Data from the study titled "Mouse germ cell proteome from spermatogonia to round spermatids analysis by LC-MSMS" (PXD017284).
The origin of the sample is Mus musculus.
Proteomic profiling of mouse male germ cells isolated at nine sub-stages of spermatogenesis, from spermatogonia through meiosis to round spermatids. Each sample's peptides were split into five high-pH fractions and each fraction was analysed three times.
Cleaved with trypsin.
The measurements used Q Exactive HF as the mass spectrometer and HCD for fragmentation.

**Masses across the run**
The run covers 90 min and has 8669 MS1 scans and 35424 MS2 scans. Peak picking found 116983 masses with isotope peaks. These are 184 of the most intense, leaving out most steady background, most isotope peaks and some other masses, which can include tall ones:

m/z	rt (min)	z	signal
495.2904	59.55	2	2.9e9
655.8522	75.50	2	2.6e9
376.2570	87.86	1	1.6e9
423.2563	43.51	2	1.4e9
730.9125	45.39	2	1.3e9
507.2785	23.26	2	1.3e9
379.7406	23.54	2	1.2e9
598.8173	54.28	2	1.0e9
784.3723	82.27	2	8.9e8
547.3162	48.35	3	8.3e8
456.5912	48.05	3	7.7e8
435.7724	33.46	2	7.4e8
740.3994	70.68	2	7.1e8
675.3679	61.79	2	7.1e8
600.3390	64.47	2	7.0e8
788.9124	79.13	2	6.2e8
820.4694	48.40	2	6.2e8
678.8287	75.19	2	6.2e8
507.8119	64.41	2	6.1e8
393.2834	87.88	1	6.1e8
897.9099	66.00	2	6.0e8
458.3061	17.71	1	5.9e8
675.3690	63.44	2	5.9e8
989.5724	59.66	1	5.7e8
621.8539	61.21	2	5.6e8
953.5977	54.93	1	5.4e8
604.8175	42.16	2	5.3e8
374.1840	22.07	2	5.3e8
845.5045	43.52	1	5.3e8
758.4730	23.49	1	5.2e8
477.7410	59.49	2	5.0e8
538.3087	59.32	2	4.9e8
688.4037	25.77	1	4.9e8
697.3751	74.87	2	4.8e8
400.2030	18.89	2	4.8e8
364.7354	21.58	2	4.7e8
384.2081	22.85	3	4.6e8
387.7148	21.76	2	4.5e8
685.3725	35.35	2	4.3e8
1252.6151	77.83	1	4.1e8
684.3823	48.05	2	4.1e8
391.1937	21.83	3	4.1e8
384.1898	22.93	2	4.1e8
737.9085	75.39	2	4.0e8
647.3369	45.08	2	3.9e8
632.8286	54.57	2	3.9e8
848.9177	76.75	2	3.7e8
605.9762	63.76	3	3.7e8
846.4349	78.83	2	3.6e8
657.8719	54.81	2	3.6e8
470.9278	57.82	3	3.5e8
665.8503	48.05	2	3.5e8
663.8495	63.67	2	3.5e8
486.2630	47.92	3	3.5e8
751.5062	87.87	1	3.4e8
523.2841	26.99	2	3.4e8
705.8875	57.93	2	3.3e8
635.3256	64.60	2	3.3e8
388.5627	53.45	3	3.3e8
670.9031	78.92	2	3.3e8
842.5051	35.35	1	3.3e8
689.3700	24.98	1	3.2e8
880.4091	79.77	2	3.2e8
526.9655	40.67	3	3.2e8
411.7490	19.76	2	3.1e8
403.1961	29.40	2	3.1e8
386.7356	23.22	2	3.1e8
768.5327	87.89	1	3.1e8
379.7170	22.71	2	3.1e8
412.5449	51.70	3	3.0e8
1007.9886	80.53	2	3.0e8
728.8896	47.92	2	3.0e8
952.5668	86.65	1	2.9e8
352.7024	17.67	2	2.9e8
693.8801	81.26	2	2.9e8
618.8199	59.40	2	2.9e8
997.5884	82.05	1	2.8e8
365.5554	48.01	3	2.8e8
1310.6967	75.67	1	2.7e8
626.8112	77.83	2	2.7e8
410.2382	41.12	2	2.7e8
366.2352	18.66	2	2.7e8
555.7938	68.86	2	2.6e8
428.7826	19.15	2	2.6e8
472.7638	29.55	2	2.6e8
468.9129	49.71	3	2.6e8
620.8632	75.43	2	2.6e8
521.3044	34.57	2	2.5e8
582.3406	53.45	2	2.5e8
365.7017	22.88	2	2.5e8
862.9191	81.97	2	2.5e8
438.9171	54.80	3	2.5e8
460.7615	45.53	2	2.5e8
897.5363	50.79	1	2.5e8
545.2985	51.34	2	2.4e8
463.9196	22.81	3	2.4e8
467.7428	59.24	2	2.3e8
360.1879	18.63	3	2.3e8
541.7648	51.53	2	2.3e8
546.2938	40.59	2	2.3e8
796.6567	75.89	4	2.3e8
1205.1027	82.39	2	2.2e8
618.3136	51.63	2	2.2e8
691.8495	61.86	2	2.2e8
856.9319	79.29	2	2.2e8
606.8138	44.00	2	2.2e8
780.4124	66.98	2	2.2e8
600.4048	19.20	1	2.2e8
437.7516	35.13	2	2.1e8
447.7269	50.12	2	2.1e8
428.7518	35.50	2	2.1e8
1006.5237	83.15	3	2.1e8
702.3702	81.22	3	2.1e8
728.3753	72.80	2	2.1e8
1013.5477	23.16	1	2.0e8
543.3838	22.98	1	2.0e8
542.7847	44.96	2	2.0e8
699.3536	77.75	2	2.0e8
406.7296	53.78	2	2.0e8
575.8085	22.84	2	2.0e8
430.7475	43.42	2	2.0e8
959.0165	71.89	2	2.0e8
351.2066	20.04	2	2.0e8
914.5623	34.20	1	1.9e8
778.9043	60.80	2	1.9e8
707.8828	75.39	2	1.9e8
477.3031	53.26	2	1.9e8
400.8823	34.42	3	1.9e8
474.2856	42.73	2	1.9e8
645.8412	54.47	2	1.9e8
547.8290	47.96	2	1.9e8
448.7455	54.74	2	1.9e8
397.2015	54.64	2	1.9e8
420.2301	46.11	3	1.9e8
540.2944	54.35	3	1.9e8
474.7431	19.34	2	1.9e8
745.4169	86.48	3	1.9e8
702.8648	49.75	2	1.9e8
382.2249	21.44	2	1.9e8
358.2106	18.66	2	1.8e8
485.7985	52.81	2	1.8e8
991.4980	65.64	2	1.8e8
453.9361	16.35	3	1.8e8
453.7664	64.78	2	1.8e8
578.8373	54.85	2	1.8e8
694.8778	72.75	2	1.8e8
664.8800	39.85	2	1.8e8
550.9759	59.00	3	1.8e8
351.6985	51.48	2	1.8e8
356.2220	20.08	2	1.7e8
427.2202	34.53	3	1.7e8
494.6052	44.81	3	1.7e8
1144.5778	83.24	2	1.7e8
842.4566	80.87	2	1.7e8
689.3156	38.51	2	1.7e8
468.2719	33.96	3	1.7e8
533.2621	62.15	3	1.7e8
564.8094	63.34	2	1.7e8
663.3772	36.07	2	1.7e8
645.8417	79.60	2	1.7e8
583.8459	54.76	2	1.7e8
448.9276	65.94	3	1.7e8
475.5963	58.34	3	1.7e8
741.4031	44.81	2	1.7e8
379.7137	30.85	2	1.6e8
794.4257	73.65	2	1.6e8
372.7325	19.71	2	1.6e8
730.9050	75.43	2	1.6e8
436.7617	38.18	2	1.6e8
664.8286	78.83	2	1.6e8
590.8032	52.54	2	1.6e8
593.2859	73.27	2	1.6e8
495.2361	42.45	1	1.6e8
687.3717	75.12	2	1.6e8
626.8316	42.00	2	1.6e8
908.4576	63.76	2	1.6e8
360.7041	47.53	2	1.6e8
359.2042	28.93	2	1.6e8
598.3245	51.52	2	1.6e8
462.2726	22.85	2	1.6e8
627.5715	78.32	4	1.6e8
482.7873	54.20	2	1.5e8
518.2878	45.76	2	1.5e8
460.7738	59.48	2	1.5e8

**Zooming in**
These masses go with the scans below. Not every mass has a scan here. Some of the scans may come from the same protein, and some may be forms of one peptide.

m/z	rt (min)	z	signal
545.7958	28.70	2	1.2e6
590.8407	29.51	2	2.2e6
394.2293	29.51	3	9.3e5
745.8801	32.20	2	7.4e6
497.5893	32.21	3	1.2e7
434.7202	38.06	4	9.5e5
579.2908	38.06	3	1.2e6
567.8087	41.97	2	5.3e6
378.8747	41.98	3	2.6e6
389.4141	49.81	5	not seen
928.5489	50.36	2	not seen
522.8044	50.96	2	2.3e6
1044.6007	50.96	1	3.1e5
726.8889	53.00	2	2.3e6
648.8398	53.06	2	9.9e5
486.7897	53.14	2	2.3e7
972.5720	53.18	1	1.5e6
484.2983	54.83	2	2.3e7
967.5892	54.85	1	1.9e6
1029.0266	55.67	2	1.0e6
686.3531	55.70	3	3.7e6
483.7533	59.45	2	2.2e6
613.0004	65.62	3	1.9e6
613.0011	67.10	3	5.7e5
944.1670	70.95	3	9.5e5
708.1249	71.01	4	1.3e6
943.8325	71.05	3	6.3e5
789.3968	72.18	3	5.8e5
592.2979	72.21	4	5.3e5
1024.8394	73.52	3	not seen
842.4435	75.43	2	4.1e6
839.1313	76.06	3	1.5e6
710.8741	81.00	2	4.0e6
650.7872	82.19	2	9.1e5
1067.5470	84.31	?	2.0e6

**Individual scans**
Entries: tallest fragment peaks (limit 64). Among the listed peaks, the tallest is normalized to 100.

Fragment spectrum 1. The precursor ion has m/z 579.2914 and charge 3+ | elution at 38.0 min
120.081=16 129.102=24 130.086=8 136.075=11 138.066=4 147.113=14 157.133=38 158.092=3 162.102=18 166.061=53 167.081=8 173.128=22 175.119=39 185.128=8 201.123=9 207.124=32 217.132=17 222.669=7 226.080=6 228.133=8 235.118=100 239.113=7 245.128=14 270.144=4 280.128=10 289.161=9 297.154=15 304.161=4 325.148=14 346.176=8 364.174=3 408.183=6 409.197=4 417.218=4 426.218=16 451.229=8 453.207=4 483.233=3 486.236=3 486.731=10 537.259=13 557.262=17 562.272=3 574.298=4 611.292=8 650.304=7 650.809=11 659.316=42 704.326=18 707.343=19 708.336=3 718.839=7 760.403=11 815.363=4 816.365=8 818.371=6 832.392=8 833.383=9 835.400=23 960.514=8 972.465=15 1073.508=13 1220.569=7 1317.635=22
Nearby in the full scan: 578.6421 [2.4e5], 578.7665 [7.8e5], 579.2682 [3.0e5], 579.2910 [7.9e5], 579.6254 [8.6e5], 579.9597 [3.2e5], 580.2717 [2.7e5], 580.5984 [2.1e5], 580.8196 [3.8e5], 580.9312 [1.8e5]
Top hit: ALPHPFTHQQQFER
ID confidence: 0.99
Alternatives: none close
Fragment assignments:
- y1, 175.12
- y2, 304.16
- y3, 451.23
- y5, 707.34
- y6, 835.40
- y7, 972.47
- y7^2, 486.73
- y8, 1073.51
- y8^2, 537.26
- y9, 1220.57
- y10, 1317.64
- y10^2, 659.32
- b2, 185.13
- y1-NH3, 158.09
- y6-NH3, 818.37
- y6-H2O^2, 409.20
- y10-H2O^2, 650.30
- y10-NH3^2, 650.81
- y11-H2O^2, 718.84
- b12-NH3^2, 708.34
- a2, 157.13
- internal PFT, 346.18
- internal HPFT, 483.23
- internal PFTHQ, 611.29
- imm. F, 120.08

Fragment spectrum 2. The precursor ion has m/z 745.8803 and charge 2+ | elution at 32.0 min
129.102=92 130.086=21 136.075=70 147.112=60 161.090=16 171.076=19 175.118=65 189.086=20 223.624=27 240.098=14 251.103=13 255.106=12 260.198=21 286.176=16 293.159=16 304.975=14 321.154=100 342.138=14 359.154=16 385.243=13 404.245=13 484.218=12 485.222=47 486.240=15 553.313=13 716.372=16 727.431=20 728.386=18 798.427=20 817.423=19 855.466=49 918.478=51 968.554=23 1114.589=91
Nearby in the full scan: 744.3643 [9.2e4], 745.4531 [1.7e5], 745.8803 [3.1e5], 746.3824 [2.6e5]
Top hit: STSTPVTTYHLQR
ID confidence: 0.99
Alternatives: none close
Fragment assignments:
- y1, 175.12
- y4, 553.31
- y5, 716.37
- y6, 817.42
- y7, 918.48
- y9, 1114.59
- b2, 189.09
- b2-H2O, 171.08
- b4-H2O, 359.15
- a2, 161.09
- imm. Y, 136.08

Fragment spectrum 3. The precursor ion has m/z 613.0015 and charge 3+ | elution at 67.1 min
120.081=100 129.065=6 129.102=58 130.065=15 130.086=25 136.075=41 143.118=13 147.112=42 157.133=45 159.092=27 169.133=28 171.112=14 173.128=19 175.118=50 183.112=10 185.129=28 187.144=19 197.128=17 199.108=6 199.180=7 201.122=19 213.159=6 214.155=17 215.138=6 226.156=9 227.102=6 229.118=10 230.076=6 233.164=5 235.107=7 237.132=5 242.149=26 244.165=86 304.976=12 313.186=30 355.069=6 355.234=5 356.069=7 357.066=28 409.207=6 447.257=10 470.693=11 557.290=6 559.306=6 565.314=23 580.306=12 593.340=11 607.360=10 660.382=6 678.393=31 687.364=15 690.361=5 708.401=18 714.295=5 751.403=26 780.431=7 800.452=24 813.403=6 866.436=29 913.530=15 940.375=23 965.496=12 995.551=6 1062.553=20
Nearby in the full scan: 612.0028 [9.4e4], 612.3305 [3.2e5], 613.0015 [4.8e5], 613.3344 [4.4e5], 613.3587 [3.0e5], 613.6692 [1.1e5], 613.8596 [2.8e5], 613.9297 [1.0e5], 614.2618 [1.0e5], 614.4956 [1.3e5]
Top hit: VHTVQLPPVN(deam)SASFALR
ID confidence: 0.99
Alternatives: none close
Fragment assignments:
- y1, 175.12
- y5, 593.34
- y7, 751.40
- y8, 866.44
- y9, 965.50
- y10, 1062.55
- y11^2, 580.31
- b2, 237.13
- b5, 565.31
- b6, 678.39
- b6-H2O, 660.38
- internal PPVN(deam), 409.21
- imm. F, 120.08

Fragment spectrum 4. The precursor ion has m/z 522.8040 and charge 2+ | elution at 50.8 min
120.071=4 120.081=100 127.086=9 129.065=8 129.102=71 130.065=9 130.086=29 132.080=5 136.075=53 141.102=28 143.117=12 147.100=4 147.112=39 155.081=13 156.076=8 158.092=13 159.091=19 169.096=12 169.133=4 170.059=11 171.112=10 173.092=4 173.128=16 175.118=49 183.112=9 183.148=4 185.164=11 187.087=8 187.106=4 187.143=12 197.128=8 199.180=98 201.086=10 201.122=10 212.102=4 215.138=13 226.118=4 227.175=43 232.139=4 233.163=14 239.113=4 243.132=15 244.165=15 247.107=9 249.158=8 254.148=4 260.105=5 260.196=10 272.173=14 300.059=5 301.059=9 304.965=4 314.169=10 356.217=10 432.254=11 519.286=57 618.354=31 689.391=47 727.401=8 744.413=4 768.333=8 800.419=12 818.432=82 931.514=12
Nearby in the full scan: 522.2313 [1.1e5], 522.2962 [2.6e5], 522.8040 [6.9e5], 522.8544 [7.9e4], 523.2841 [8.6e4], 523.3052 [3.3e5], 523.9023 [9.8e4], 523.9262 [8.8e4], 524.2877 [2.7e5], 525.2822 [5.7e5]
Top hit: LLEAVSSLGR
ID confidence: 0.99
Alternatives: none close
Fragment assignments:
- y1, 175.12
- y2, 232.14
- y4, 432.25
- y5, 519.29
- y6, 618.35
- y7, 689.39
- y8, 818.43
- y9, 931.51
- b2, 227.18
- b3, 356.22
- y1-NH3, 158.09
- y8-H2O, 800.42
- a2, 199.18
- internal LEA, 314.17

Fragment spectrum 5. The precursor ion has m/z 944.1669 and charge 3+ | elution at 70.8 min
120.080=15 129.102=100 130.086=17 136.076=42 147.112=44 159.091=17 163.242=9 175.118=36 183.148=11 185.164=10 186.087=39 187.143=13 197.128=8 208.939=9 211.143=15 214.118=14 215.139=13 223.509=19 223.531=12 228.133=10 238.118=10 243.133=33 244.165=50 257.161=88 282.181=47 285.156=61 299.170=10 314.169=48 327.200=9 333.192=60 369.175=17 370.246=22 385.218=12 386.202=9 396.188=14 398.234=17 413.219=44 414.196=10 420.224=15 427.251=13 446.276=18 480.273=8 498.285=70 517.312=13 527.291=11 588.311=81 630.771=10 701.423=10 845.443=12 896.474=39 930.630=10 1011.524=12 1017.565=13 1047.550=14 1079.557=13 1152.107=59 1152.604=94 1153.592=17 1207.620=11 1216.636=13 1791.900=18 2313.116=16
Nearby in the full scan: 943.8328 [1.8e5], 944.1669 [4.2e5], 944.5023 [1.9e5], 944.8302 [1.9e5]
Top hit: AGGVLEPIAMVPPRPDLAAEKEPASWK with an M+1 precursor
ID confidence: 0.90
Alternatives: none close
Fragment assignments:
- y1, 147.11
- y2, 333.19
- y3, 420.22
- y5, 588.31
- y7, 845.44
- y16^2, 896.47
- y18^2, 1011.52
- y21^2, 1152.11
- y22^2, 1216.64
- b3, 186.09
- b4, 285.16
- b5, 398.23
- y1-H2O, 129.10
- y1-NH3, 130.09
- y22-H2O^2, 1207.62
- a4, 257.16
- a5, 370.25
- internal GGV, 214.12
- internal PIA, 282.18
- internal GGVL, 327.20
- internal PIAM, 413.22
- imm. W, 159.09
- y21^2 M+1, 1152.60

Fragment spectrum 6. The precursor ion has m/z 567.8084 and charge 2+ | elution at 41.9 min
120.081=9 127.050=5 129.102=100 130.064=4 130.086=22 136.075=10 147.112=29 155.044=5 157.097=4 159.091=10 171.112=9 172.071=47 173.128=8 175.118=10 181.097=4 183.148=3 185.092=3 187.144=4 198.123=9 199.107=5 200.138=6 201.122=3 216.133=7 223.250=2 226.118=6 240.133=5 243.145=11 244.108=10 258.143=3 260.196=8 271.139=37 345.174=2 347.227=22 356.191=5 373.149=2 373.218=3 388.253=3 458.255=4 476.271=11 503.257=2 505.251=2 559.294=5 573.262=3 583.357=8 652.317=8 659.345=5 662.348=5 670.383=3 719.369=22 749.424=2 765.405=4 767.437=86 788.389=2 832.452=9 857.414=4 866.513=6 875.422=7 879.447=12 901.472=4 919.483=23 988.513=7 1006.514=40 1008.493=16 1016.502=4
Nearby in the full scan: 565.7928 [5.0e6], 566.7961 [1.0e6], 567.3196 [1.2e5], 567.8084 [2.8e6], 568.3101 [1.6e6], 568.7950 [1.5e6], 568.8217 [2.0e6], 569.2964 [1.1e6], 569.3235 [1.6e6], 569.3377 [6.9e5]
Top hit: KSSLGWESLK
ID confidence: 0.99
Alternatives: none close
Fragment assignments:
- y1, 147.11
- y2, 260.20
- y3, 347.23
- y4, 476.27
- y5, 662.35
- y6, 719.37
- y7, 832.45
- y8, 919.48
- y9, 1006.51
- b2, 216.13
- b6, 659.35
- b7, 788.39
- b8, 875.42
- b9, 988.51
- y1-H2O, 129.10
- y1-NH3, 130.09
- y4-H2O, 458.26
- y8-H2O, 901.47
- b2-H2O, 198.12
- b2-NH3, 199.11
- b8-H2O, 857.41
- precursor-NH3^2, 559.29
- internal SSLG, 345.17
- internal GWE, 373.15
- imm. W, 159.09
Likely also present: KENIFQMAR [z=2] - y1 175.12, b2 258.14, y4 505.25, y5 652.32, y6 765.41, y7 879.45, y8 1008.49

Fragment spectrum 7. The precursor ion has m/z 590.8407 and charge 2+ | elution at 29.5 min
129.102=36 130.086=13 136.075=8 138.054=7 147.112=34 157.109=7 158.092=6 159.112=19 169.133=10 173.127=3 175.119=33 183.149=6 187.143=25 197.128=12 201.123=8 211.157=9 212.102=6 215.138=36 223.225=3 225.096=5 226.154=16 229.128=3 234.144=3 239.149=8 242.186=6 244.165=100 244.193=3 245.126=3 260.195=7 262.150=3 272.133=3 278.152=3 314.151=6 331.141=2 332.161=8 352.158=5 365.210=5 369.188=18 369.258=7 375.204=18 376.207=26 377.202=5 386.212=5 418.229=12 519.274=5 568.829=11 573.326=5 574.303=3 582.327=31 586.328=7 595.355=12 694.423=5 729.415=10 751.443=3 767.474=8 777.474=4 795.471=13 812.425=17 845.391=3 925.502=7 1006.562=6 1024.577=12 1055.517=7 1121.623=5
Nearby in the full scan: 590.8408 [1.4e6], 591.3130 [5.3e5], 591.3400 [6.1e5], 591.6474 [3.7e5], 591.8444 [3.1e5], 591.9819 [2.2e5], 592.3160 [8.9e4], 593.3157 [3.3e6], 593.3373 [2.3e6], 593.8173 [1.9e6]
Top hit: RVLPEVTPNR
ID confidence: 0.99
Alternatives: none close
Fragment assignments:
- y1, 175.12
- y3, 386.21
- y5, 586.33
- y7, 812.43
- y8, 925.50
- y9, 1024.58
- b3, 369.26
- b5, 595.36
- b6, 694.42
- b7, 795.47
- b9, 1006.56
- y1-H2O, 157.11
- y1-NH3, 158.09
- y2-NH3, 272.13
- y3-NH3, 369.19
- b2-NH3, 239.15
- a7, 767.47
- precursor-NH3^2, 582.33

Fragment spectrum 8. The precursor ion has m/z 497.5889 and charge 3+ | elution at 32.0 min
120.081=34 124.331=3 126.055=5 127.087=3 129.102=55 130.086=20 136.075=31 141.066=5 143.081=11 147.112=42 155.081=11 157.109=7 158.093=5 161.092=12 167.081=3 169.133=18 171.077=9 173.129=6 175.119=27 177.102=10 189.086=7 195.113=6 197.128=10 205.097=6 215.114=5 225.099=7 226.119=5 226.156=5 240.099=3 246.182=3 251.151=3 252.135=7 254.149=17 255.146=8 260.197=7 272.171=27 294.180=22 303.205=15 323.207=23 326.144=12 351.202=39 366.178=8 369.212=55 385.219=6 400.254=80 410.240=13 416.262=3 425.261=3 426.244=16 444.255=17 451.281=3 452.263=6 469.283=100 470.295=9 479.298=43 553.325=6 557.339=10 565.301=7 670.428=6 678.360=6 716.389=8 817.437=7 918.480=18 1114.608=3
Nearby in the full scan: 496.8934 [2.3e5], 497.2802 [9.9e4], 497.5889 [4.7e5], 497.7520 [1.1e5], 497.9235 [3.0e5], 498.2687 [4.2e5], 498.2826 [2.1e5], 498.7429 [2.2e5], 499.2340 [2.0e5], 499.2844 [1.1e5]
The same neutral mass as scan 2, in a different charge state and at about the same time. Recurring here: scan 2's b2, y1, y4, y5, y6, y7 and y9.
Top hit: STSTPVTTYHLQR
ID confidence: 0.90
Alternatives: none close
Fragment assignments:
- y1, 175.12
- y3, 416.26
- y4, 553.33
- y5, 716.39
- y6, 817.44
- y7, 918.48
- y9, 1114.61
- b2, 189.09
- y1-H2O, 157.11
- y1-NH3, 158.09
- b2-H2O, 171.08
- a2, 161.09
- imm. Y, 136.08

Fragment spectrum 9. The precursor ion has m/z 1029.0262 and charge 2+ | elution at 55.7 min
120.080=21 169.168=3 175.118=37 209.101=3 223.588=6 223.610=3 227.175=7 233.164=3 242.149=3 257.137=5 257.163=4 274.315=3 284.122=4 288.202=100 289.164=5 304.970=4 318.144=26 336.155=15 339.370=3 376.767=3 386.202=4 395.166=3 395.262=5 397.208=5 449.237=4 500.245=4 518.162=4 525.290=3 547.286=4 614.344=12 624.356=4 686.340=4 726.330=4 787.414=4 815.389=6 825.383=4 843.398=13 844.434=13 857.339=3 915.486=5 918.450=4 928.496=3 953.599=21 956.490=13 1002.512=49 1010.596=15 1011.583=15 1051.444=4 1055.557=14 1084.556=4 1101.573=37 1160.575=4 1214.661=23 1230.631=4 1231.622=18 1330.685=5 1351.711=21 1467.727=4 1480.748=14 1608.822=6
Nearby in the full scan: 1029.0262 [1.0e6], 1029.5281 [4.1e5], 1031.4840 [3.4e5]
Top hit: STFIQEHLVSAGYVHVNR
ID confidence: 0.99
Alternatives: none close
Fragment assignments:
- y1, 175.12
- y2, 289.16
- y4, 525.29
- y5, 624.36
- y6, 787.41
- y7, 844.43
- y8, 915.49
- y9, 1002.51
- y10, 1101.57
- y11, 1214.66
- y12, 1351.71
- y13, 1480.75
- y14, 1608.82
- b3, 336.16
- b4, 449.24
- b7, 843.40
- b8, 956.49
- b9, 1055.56
- y10-NH3, 1084.56
- b3-H2O, 318.14
- b7-H2O, 825.38
- internal IQ, 242.15
- internal QEH, 395.17
- imm. F, 120.08

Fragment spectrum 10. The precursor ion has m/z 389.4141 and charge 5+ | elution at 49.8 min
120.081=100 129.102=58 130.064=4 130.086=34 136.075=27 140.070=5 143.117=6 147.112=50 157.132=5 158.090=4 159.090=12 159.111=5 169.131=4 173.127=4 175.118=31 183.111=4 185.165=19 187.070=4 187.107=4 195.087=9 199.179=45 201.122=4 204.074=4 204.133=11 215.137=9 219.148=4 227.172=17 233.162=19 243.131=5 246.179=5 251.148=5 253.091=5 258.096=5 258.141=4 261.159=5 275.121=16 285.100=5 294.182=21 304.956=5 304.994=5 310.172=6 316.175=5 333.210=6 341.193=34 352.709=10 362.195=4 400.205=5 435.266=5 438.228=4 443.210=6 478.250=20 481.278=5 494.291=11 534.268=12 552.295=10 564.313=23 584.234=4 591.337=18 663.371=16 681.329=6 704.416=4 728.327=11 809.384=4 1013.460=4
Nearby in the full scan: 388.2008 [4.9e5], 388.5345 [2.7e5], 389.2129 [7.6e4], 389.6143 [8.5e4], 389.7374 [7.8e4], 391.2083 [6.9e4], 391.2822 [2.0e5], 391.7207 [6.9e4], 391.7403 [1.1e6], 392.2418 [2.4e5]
Top hit: FIQHDSVEGILIIHHGK
ID confidence: 0.99
Alternatives: none close
Fragment assignments:
- y1, 147.11
- y2, 204.13
- y3, 341.19
- y4, 478.25
- y5, 591.34
- y6, 704.42
- y6^2, 352.71
- b2, 261.16
- b6, 728.33
- b9, 1013.46
- y1-H2O, 129.10
- y1-NH3, 130.09
- y2-NH3, 187.11
- b7-H2O, 809.38
- a2, 233.16
- imm. F, 120.08

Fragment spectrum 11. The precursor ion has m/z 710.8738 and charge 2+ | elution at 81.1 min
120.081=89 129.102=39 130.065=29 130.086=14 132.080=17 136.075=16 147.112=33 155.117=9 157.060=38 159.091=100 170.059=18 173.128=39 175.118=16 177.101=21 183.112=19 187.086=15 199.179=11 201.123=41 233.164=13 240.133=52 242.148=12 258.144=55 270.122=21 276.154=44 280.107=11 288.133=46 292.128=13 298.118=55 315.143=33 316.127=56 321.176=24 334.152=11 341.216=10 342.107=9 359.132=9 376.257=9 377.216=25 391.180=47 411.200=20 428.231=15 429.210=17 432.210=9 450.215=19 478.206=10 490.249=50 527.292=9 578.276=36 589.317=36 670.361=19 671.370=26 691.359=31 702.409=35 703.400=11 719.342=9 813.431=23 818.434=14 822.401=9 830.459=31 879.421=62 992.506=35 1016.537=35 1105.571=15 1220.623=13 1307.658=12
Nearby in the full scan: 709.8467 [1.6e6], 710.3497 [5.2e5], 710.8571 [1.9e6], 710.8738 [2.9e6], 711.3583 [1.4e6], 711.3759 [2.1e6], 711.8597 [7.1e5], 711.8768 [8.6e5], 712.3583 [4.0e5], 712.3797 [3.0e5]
Top hit: LSGFWQLVVDEK
ID confidence: 0.99
Alternatives: none close
Fragment assignments:
- y1, 147.11
- y2, 276.15
- y3, 391.18
- y4, 490.25
- y5, 589.32
- y7, 830.46
- y8, 1016.54
- y10, 1220.62
- y11, 1307.66
- b2, 201.12
- b3, 258.14
- b6, 719.34
- y1-H2O, 129.10
- y1-NH3, 130.09
- y7-NH3, 813.43
- b2-H2O, 183.11
- b3-H2O, 240.13
- a2, 173.13
- internal QL, 242.15
- internal SGF, 292.13
- internal WQ, 315.14
- internal FW, 334.15
- internal QLV, 341.22
- internal SGFW, 478.21
- internal WQLV, 527.29
- imm. F, 120.08
- imm. W, 159.09

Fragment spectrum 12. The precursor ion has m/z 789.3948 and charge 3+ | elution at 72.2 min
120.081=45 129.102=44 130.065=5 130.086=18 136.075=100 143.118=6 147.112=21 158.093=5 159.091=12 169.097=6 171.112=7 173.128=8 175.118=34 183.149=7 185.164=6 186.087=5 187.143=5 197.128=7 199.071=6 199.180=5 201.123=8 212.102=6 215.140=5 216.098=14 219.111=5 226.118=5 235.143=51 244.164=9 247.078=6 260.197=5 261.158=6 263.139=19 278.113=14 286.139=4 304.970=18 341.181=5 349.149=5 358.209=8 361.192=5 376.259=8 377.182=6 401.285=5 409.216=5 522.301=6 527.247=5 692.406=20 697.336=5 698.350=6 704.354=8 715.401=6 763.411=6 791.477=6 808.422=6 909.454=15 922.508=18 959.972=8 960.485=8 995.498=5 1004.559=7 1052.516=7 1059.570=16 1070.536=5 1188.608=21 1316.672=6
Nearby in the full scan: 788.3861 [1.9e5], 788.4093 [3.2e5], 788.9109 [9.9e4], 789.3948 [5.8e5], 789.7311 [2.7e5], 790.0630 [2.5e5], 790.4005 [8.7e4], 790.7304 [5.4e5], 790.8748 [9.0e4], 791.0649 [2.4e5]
Top hit: VYNATSDADLKEHMVGIIFSR
ID confidence: 0.99
Alternatives: none close
Fragment assignments:
- y1, 175.12
- y3, 409.22
- y4, 522.30
- y6, 692.41
- y7, 791.48
- y8, 922.51
- y9, 1059.57
- y10, 1188.61
- y12^2, 715.40
- y14^2, 808.42
- y16^2, 909.45
- y17^2, 959.97
- y18^2, 995.50
- y19^2, 1052.52
- b2, 263.14
- b3, 377.18
- y1-NH3, 158.09
- a2, 235.14
- internal GI-CO, 143.12
- internal GI, 171.11
- internal NA, 186.09
- internal IF, 261.16
- internal YN, 278.11
- internal YNA, 349.15
- imm. F, 120.08
- imm. Y, 136.08

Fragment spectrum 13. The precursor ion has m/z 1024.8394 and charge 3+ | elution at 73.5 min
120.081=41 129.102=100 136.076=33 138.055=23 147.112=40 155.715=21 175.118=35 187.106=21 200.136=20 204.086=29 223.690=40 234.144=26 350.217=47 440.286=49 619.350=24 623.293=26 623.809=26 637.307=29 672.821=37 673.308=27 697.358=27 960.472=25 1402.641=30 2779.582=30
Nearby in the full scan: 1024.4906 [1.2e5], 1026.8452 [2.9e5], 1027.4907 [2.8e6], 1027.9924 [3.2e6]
Top hit: IVHFSVGHDGSHALLVAEDGSVFFTGSASK with an M+1 precursor
ID confidence: 0.60
Alternatives: none close
Fragment assignments:
- y1, 147.11
- y2, 234.14
- y7, 697.36
- y14, 1402.64
- b3, 350.22
- b12^2, 637.31
- b13^2, 672.82
- y1-H2O, 129.10
- imm. F, 120.08

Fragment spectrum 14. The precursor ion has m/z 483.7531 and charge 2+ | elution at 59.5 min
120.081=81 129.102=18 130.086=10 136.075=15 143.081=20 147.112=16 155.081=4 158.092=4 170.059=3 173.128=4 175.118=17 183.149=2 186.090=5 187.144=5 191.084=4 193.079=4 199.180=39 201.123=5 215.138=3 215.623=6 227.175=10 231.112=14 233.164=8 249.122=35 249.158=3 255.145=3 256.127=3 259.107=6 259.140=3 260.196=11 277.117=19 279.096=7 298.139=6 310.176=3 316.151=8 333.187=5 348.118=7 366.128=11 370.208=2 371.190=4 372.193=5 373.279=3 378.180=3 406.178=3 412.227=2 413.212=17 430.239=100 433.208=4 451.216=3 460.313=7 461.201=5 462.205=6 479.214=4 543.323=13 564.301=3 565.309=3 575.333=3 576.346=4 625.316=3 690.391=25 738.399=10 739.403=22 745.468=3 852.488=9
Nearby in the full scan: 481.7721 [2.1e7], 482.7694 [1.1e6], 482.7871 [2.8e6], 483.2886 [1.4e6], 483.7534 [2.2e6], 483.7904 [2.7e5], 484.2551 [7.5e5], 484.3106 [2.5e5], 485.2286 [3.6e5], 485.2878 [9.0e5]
Top hit: EFFIPGTR
ID confidence: 0.99
Alternatives: none close
Fragment assignments:
- y1, 175.12
- y3, 333.19
- y4, 430.24
- y4^2, 215.62
- y5, 543.32
- y6, 690.39
- b2, 277.12
- y1-NH3, 158.09
- y2-NH3, 259.14
- y4-H2O, 412.23
- y4-NH3, 413.21
- b2-H2O, 259.11
- b3-H2O, 406.18
- a2, 249.12
- internal PG, 155.08
- internal PGT, 256.13
- imm. F, 120.08

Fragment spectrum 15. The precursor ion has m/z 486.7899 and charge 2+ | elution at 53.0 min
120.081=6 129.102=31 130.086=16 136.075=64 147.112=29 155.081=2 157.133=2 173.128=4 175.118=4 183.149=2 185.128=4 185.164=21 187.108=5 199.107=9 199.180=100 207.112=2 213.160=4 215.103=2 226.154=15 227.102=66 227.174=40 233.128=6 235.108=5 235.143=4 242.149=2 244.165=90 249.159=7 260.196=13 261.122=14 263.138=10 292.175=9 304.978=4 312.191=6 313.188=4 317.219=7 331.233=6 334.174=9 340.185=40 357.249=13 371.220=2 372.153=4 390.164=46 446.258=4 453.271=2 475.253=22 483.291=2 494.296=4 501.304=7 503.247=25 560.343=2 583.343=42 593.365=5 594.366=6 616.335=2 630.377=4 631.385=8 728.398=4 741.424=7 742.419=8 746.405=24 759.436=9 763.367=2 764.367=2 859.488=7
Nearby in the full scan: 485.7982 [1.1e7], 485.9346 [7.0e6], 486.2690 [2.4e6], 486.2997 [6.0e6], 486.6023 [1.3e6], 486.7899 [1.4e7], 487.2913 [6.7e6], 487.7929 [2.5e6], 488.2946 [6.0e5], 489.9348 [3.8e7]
Top hit: ILYPEIPK
ID confidence: 0.99
Alternatives: none close
Fragment assignments:
- y1, 147.11
- y2, 244.17
- y3, 357.25
- y5, 583.34
- y5^2, 292.18
- y6, 746.41
- y7, 859.49
- b2, 227.17
- b5, 616.34
- y1-H2O, 129.10
- y1-NH3, 130.09
- y2-H2O, 226.15
- y6-H2O, 728.40
- a2, 199.18
- internal PE-CO, 199.11
- internal PE, 227.10
- internal YP-CO, 233.13
- internal YP, 261.12
- internal PEI, 340.19
- internal YPE-H2O, 372.15
- internal YPE, 390.16
- internal LYPE, 503.25
- imm. Y, 136.08
Likely also present: KTVTAM(ox)DVVYALK [z=3] - y2 260.20, y3 331.23, y4 494.30, b5 501.30, y5 593.37, b7 763.37

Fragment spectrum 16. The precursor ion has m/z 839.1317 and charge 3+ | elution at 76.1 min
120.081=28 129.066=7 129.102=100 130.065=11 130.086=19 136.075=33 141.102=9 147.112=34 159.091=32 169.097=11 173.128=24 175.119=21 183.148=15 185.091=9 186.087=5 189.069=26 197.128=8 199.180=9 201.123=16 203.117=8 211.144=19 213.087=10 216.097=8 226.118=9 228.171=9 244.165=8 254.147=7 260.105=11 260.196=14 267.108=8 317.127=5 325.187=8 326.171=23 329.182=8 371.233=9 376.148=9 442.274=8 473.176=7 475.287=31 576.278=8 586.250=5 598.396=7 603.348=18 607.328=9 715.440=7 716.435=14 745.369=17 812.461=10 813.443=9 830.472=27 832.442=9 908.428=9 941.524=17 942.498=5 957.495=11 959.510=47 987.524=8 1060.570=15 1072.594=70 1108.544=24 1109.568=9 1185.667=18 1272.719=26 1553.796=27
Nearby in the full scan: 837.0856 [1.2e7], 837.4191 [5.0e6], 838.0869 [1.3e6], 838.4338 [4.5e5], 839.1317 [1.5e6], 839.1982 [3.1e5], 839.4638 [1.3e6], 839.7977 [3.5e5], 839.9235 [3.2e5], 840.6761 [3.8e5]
Top hit: VKPAPLDIKPLSEWEELQAPVR
ID confidence: 0.90
Alternatives: none close
Fragment assignments:
- y1, 175.12
- y4, 442.27
- y7, 812.46
- y13, 1553.80
- y18^2, 1060.57
- b2, 228.17
- y9-H2O, 1109.57
- y14-H2O^2, 832.44
- b2-NH3, 211.14
- imm. W, 159.09

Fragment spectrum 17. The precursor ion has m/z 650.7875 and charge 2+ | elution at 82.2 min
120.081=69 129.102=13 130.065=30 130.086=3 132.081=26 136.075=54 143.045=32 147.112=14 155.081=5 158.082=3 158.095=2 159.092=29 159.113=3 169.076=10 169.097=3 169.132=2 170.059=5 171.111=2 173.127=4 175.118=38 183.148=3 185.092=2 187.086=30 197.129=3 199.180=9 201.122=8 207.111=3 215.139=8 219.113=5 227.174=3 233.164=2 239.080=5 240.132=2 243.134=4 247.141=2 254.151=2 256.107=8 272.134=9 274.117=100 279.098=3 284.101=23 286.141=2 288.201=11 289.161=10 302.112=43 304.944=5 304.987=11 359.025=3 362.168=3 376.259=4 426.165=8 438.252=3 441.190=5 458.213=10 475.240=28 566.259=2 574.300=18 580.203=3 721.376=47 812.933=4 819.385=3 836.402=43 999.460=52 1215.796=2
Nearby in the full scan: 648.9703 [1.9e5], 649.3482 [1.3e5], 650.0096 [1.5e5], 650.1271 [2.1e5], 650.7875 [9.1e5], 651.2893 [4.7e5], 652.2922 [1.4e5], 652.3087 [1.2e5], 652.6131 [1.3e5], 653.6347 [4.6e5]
Top hit: DWYDFVWNR
ID confidence: 0.99
Alternatives: none close
Fragment assignments:
- y1, 175.12
- y2, 289.16
- y3, 475.24
- y5, 721.38
- y6, 836.40
- y7, 999.46
- b2, 302.11
- b4, 580.20
- y2-NH3, 272.13
- y3-NH3, 458.21
- b2-H2O, 284.10
- a2, 274.12
- internal YD, 279.10
- internal DFV, 362.17
- internal YDF, 426.17
- imm. F, 120.08
- imm. Y, 136.08
- imm. W, 159.09

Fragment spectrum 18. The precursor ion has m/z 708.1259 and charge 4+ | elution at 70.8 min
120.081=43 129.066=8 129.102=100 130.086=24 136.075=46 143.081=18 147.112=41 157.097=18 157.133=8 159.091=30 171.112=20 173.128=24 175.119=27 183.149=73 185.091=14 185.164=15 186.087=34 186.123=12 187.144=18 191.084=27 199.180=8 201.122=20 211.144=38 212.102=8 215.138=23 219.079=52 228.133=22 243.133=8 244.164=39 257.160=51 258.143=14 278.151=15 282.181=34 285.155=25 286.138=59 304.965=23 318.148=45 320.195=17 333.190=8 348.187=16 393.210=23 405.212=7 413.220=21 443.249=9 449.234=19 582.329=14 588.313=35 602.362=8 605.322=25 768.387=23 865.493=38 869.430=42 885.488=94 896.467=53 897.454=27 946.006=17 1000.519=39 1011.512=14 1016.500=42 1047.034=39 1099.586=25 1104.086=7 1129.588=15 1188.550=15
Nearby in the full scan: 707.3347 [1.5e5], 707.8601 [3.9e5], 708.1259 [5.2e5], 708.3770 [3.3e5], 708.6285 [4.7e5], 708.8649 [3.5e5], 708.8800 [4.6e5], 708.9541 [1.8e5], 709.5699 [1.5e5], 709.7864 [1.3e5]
Top hit: AGGVLEPIAMVPPRPDLAAEKEPASWK
ID confidence: 0.90
Alternatives: none close
Fragment assignments:
- y1, 147.11
- y2, 333.19
- y5, 588.31
- y16^2, 896.47
- y17^2, 946.01
- y18^2, 1011.51
- y19^2, 1047.03
- b2, 129.07
- b3, 186.09
- b4, 285.16
- y1-H2O, 129.10
- y1-NH3, 130.09
- a4, 257.16
- imm. W, 159.09

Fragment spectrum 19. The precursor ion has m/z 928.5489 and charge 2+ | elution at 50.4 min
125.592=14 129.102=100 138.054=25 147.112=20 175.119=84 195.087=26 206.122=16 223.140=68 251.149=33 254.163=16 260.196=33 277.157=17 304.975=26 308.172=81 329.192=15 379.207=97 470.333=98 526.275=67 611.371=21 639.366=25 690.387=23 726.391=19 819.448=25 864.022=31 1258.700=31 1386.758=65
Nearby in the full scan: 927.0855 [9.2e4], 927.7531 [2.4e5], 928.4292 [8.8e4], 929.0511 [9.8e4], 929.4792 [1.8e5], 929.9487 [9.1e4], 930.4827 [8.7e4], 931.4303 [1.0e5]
Top hit: EPRPPLEPQTIKPILK
ID confidence: 0.90
Alternatives: none close
Fragment assignments:
- y1, 147.11
- y2, 260.20
- y4, 470.33
- y15^2, 864.02
- b6, 690.39
- b7, 819.45
- b11, 1258.70
- b12, 1386.76
- y1-H2O, 129.10

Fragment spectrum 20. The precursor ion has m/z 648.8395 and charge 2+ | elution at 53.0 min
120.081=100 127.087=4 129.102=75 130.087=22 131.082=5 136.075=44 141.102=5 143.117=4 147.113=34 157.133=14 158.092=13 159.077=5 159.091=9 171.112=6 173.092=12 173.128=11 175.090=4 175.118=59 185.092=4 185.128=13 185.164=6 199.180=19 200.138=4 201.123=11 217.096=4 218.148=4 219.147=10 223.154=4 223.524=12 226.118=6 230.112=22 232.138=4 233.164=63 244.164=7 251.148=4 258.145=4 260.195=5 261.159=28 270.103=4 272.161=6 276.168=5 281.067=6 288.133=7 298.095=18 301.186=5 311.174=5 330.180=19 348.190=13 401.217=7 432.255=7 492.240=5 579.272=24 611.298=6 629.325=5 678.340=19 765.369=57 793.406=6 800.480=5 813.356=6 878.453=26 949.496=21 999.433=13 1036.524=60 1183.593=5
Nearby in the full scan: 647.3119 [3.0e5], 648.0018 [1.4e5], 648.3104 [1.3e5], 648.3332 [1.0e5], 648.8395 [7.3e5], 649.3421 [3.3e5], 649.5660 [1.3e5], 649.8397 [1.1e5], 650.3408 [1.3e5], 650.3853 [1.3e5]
Top hit: LFSALSVSSTER
ID confidence: 0.99
Alternatives: none close
Fragment assignments:
- y1, 175.12
- y4, 492.24
- y5, 579.27
- y6, 678.34
- y7, 765.37
- y8, 878.45
- y9, 949.50
- y10, 1036.52
- y11, 1183.59
- b2, 261.16
- b3, 348.19
- y1-NH3, 158.09
- b3-H2O, 330.18
- b4-H2O, 401.22
- a2, 233.16
- internal SA-CO, 131.08
- internal AL-CO, 157.13
- internal SA, 159.08
- internal LS-CO, 173.13
- internal AL, 185.13
- internal LS, 201.12
- internal SAL, 272.16
- imm. F, 120.08

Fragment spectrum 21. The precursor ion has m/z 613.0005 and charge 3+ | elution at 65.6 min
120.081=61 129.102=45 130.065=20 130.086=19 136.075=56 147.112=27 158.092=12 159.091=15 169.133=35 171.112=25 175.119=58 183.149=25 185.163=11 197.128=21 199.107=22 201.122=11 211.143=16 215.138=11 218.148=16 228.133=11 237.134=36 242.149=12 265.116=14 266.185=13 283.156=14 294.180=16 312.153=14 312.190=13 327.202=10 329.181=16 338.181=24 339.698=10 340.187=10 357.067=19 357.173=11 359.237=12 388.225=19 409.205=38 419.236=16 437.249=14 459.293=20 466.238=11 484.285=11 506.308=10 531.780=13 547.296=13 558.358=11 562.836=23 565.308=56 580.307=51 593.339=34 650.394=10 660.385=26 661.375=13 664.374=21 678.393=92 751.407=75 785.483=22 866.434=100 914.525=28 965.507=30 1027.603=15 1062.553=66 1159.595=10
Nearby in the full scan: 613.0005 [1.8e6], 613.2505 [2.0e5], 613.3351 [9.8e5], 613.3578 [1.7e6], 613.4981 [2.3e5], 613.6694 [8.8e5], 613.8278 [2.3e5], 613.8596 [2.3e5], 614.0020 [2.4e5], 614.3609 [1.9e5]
Same precursor as scan 3. Recurring here: that scan's b6, y1, y5, y7, y8, y9, y10 and y11^2.
Top hit: VHTVQLPPVN(deam)SASFALR
ID confidence: 0.99
Alternatives: none close
Fragment assignments:
- y1, 175.12
- y3, 359.24
- y4, 506.31
- y5, 593.34
- y6, 664.37
- y7, 751.41
- y8, 866.43
- y9, 965.51
- y10, 1062.55
- y10^2, 531.78
- y11, 1159.60
- y11^2, 580.31
- b2, 237.13
- b3, 338.18
- b4, 437.25
- b5, 565.31
- b5^2, 283.16
- b6, 678.39
- b6^2, 339.70
- b7^2, 388.23
- y1-NH3, 158.09
- b4-H2O, 419.24
- b5-H2O, 547.30
- b6-H2O, 660.39
- a6, 650.39
- internal PV-CO, 169.13
- internal LP-CO, 183.15
- internal PV, 197.13
- internal TV, 201.12
- internal LP, 211.14
- internal VQ, 228.13
- internal QL, 242.15
- internal PPV, 294.18
- internal PVN(deam), 312.15
- internal TVQ, 329.18
- internal PPVN(deam), 409.21
- internal HTVQ, 466.24
- imm. F, 120.08

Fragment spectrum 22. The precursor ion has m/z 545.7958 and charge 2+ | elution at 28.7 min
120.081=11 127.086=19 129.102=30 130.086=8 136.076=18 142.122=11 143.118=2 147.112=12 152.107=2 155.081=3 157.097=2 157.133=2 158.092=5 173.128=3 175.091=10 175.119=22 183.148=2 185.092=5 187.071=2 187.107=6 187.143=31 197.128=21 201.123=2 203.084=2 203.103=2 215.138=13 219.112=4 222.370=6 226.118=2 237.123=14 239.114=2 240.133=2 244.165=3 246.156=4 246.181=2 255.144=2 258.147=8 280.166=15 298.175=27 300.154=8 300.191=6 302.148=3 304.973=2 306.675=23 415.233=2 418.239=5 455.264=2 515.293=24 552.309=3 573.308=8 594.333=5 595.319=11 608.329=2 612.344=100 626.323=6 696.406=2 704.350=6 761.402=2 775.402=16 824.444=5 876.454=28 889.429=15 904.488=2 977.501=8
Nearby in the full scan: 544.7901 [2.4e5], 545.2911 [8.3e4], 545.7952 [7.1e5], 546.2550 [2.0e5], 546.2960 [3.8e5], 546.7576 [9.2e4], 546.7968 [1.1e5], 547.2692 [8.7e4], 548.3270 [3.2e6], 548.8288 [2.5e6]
Top hit: ITTYPPGSVR
ID confidence: 0.99
Alternatives: none close
Fragment assignments:
- y1, 175.12
- y4, 418.24
- y5, 515.29
- y5^2, 258.15
- y6, 612.34
- y6^2, 306.68
- y7, 775.40
- y8, 876.45
- y9, 977.50
- b2, 215.14
- y1-NH3, 158.09
- y6-H2O, 594.33
- y6-NH3, 595.32
- b2-H2O, 197.13
- b3-H2O, 298.18
- a2, 187.14
- internal PG-CO, 127.09
- internal PG, 155.08
- internal TT-H2O, 185.09
- internal SV, 187.11
- internal TT, 203.10
- imm. Y, 136.08

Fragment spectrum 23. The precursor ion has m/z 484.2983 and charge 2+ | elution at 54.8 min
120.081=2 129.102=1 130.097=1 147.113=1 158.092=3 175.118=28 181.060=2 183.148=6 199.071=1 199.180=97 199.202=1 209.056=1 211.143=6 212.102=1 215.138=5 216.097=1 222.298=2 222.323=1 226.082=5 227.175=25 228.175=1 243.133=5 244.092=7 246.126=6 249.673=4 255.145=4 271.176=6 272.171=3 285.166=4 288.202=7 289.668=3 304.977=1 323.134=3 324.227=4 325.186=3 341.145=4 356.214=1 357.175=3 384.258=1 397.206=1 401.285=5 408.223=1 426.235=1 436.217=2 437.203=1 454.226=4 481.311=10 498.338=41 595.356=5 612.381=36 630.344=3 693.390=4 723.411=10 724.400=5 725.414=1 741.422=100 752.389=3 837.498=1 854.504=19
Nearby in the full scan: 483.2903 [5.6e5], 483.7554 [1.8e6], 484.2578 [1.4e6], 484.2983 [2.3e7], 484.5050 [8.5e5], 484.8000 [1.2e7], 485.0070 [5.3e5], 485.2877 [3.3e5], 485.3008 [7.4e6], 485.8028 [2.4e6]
Top hit: LIENPLLR
ID confidence: 0.99
Alternatives: none close
Fragment assignments:
- y1, 175.12
- y2, 288.20
- y3, 401.29
- y4, 498.34
- y4^2, 249.67
- y5, 612.38
- y6, 741.42
- y7, 854.50
- b2, 227.18
- b3, 356.21
- y1-NH3, 158.09
- y2-NH3, 271.18
- y3-NH3, 384.26
- y4-NH3, 481.31
- y5-NH3, 595.36
- y6-H2O, 723.41
- y6-NH3, 724.40
- a2, 199.18
- internal PL-CO, 183.15
- internal PL, 211.14
- internal NP, 212.10
- internal IE-CO, 215.14
- internal EN-CO, 216.10
- internal EN-H2O, 226.08
- internal IE, 243.13
- internal EN, 244.09
- internal ENP-H2O, 323.13
- internal PLL, 324.23
- internal NPL, 325.19
- internal ENP, 341.15
- internal IEN, 357.18
- internal IENP, 454.23

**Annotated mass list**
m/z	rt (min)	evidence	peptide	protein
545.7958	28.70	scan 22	ITTYPPGSVR	Mycbp2
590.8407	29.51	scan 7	RVLPEVTPNR	Mycbp2
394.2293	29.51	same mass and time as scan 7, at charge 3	RVLPEVTPNR	Mycbp2
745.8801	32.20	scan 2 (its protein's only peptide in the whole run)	STSTPVTTYHLQR	Szt2 (rests on one peptide)
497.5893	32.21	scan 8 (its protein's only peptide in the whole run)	STSTPVTTYHLQR	Szt2 (rests on one peptide)
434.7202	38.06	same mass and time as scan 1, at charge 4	ALPHPFTHQQQFER	Utp14b
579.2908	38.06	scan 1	ALPHPFTHQQQFER	Utp14b
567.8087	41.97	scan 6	KSSLGWESLK	Pnkp
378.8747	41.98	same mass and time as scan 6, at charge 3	KSSLGWESLK	Pnkp
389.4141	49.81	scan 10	FIQHDSVEGILIIHHGK	Shcbp1
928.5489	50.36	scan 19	EPRPPLEPQTIKPILK	Gcn1
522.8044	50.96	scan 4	LLEAVSSLGR	Utp14b
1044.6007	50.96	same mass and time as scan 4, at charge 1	LLEAVSSLGR	Utp14b
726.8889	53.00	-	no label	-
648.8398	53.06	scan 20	LFSALSVSSTER	Scml2
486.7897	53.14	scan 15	ILYPEIPK	Pnkp
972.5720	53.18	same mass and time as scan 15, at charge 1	ILYPEIPK	Pnkp
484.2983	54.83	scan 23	LIENPLLR	Shcbp1
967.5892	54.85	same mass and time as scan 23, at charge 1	LIENPLLR	Shcbp1
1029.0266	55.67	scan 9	STFIQEHLVSAGYVHVNR	Pnkp
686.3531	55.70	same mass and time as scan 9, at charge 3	STFIQEHLVSAGYVHVNR	Pnkp
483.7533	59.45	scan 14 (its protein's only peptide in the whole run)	EFFIPGTR	Mia3 (rests on one peptide)
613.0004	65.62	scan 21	VHTVQLPPVN(deam)SASFALR	Scml2
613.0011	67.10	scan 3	VHTVQLPPVN(deam)SASFALR	Scml2
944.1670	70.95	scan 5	AGGVLEPIAMVPPRPDLAAEKEPASWK with an M+1 precursor	Shcbp1
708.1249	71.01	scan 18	AGGVLEPIAMVPPRPDLAAEKEPASWK	Shcbp1
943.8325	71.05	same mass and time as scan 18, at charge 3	AGGVLEPIAMVPPRPDLAAEKEPASWK	Shcbp1
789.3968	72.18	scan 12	VYNATSDADLKEHMVGIIFSR	Mycbp2
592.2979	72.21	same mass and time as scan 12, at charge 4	VYNATSDADLKEHMVGIIFSR	Mycbp2
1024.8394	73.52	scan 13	IVHFSVGHDGSHALLVAEDGSVFFTGSASK with an M+1 precursor (uncertain)	Mycbp2, if the peptide is right
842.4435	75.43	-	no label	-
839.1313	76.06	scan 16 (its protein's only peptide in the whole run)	VKPAPLDIKPLSEWEELQAPVR	Gab1 (rests on one peptide)
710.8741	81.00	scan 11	LSGFWQLVVDEK	Gcn1
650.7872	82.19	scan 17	DWYDFVWNR	Mcm3ap
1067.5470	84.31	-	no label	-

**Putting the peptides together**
- Scans 1 and 4: 2 peptides of U3 small nucleolar RNA-associated protein 14 homolog B (Utp14b, Q6EJB6). These scans cover residues 46-55 and 668-681 of its 756 residues.
- Scans 3, 20 and 21: 2 peptides of Scm polycomb group protein like 2 (Scml2, B1AVB3). These scans cover residues 607-618 and 811-827 of its 969 residues.
- Scans 5, 10, 18 and 23: 3 peptides of SHC SH2 domain-binding protein 1 (Shcbp1, Q9Z179). These scans cover residues 7-33, 301-308 and 438-454 of its 668 residues.
- Scans 6, 9 and 15: 3 peptides of Bifunctional polynucleotide phosphatase/kinase (Pnkp, Q9JLV6). These scans cover residues 141-150, 193-200 and 378-395 of its 522 residues.
- Scans 7, 12 and 22: 3 peptides of E3 ubiquitin-protein ligase MYCBP2 (Mycbp2, Q7TPH6). These scans cover residues 926-935, 4010-4030 and 4135-4144 of its 4749 residues. Scan 13 may belong here too.
- Scans 11 and 19: 2 peptides of Stalled ribosome sensor GCN1 (Gcn1, E9PVA8). These scans cover residues 510-521 and 2580-2595 of its 2671 residues.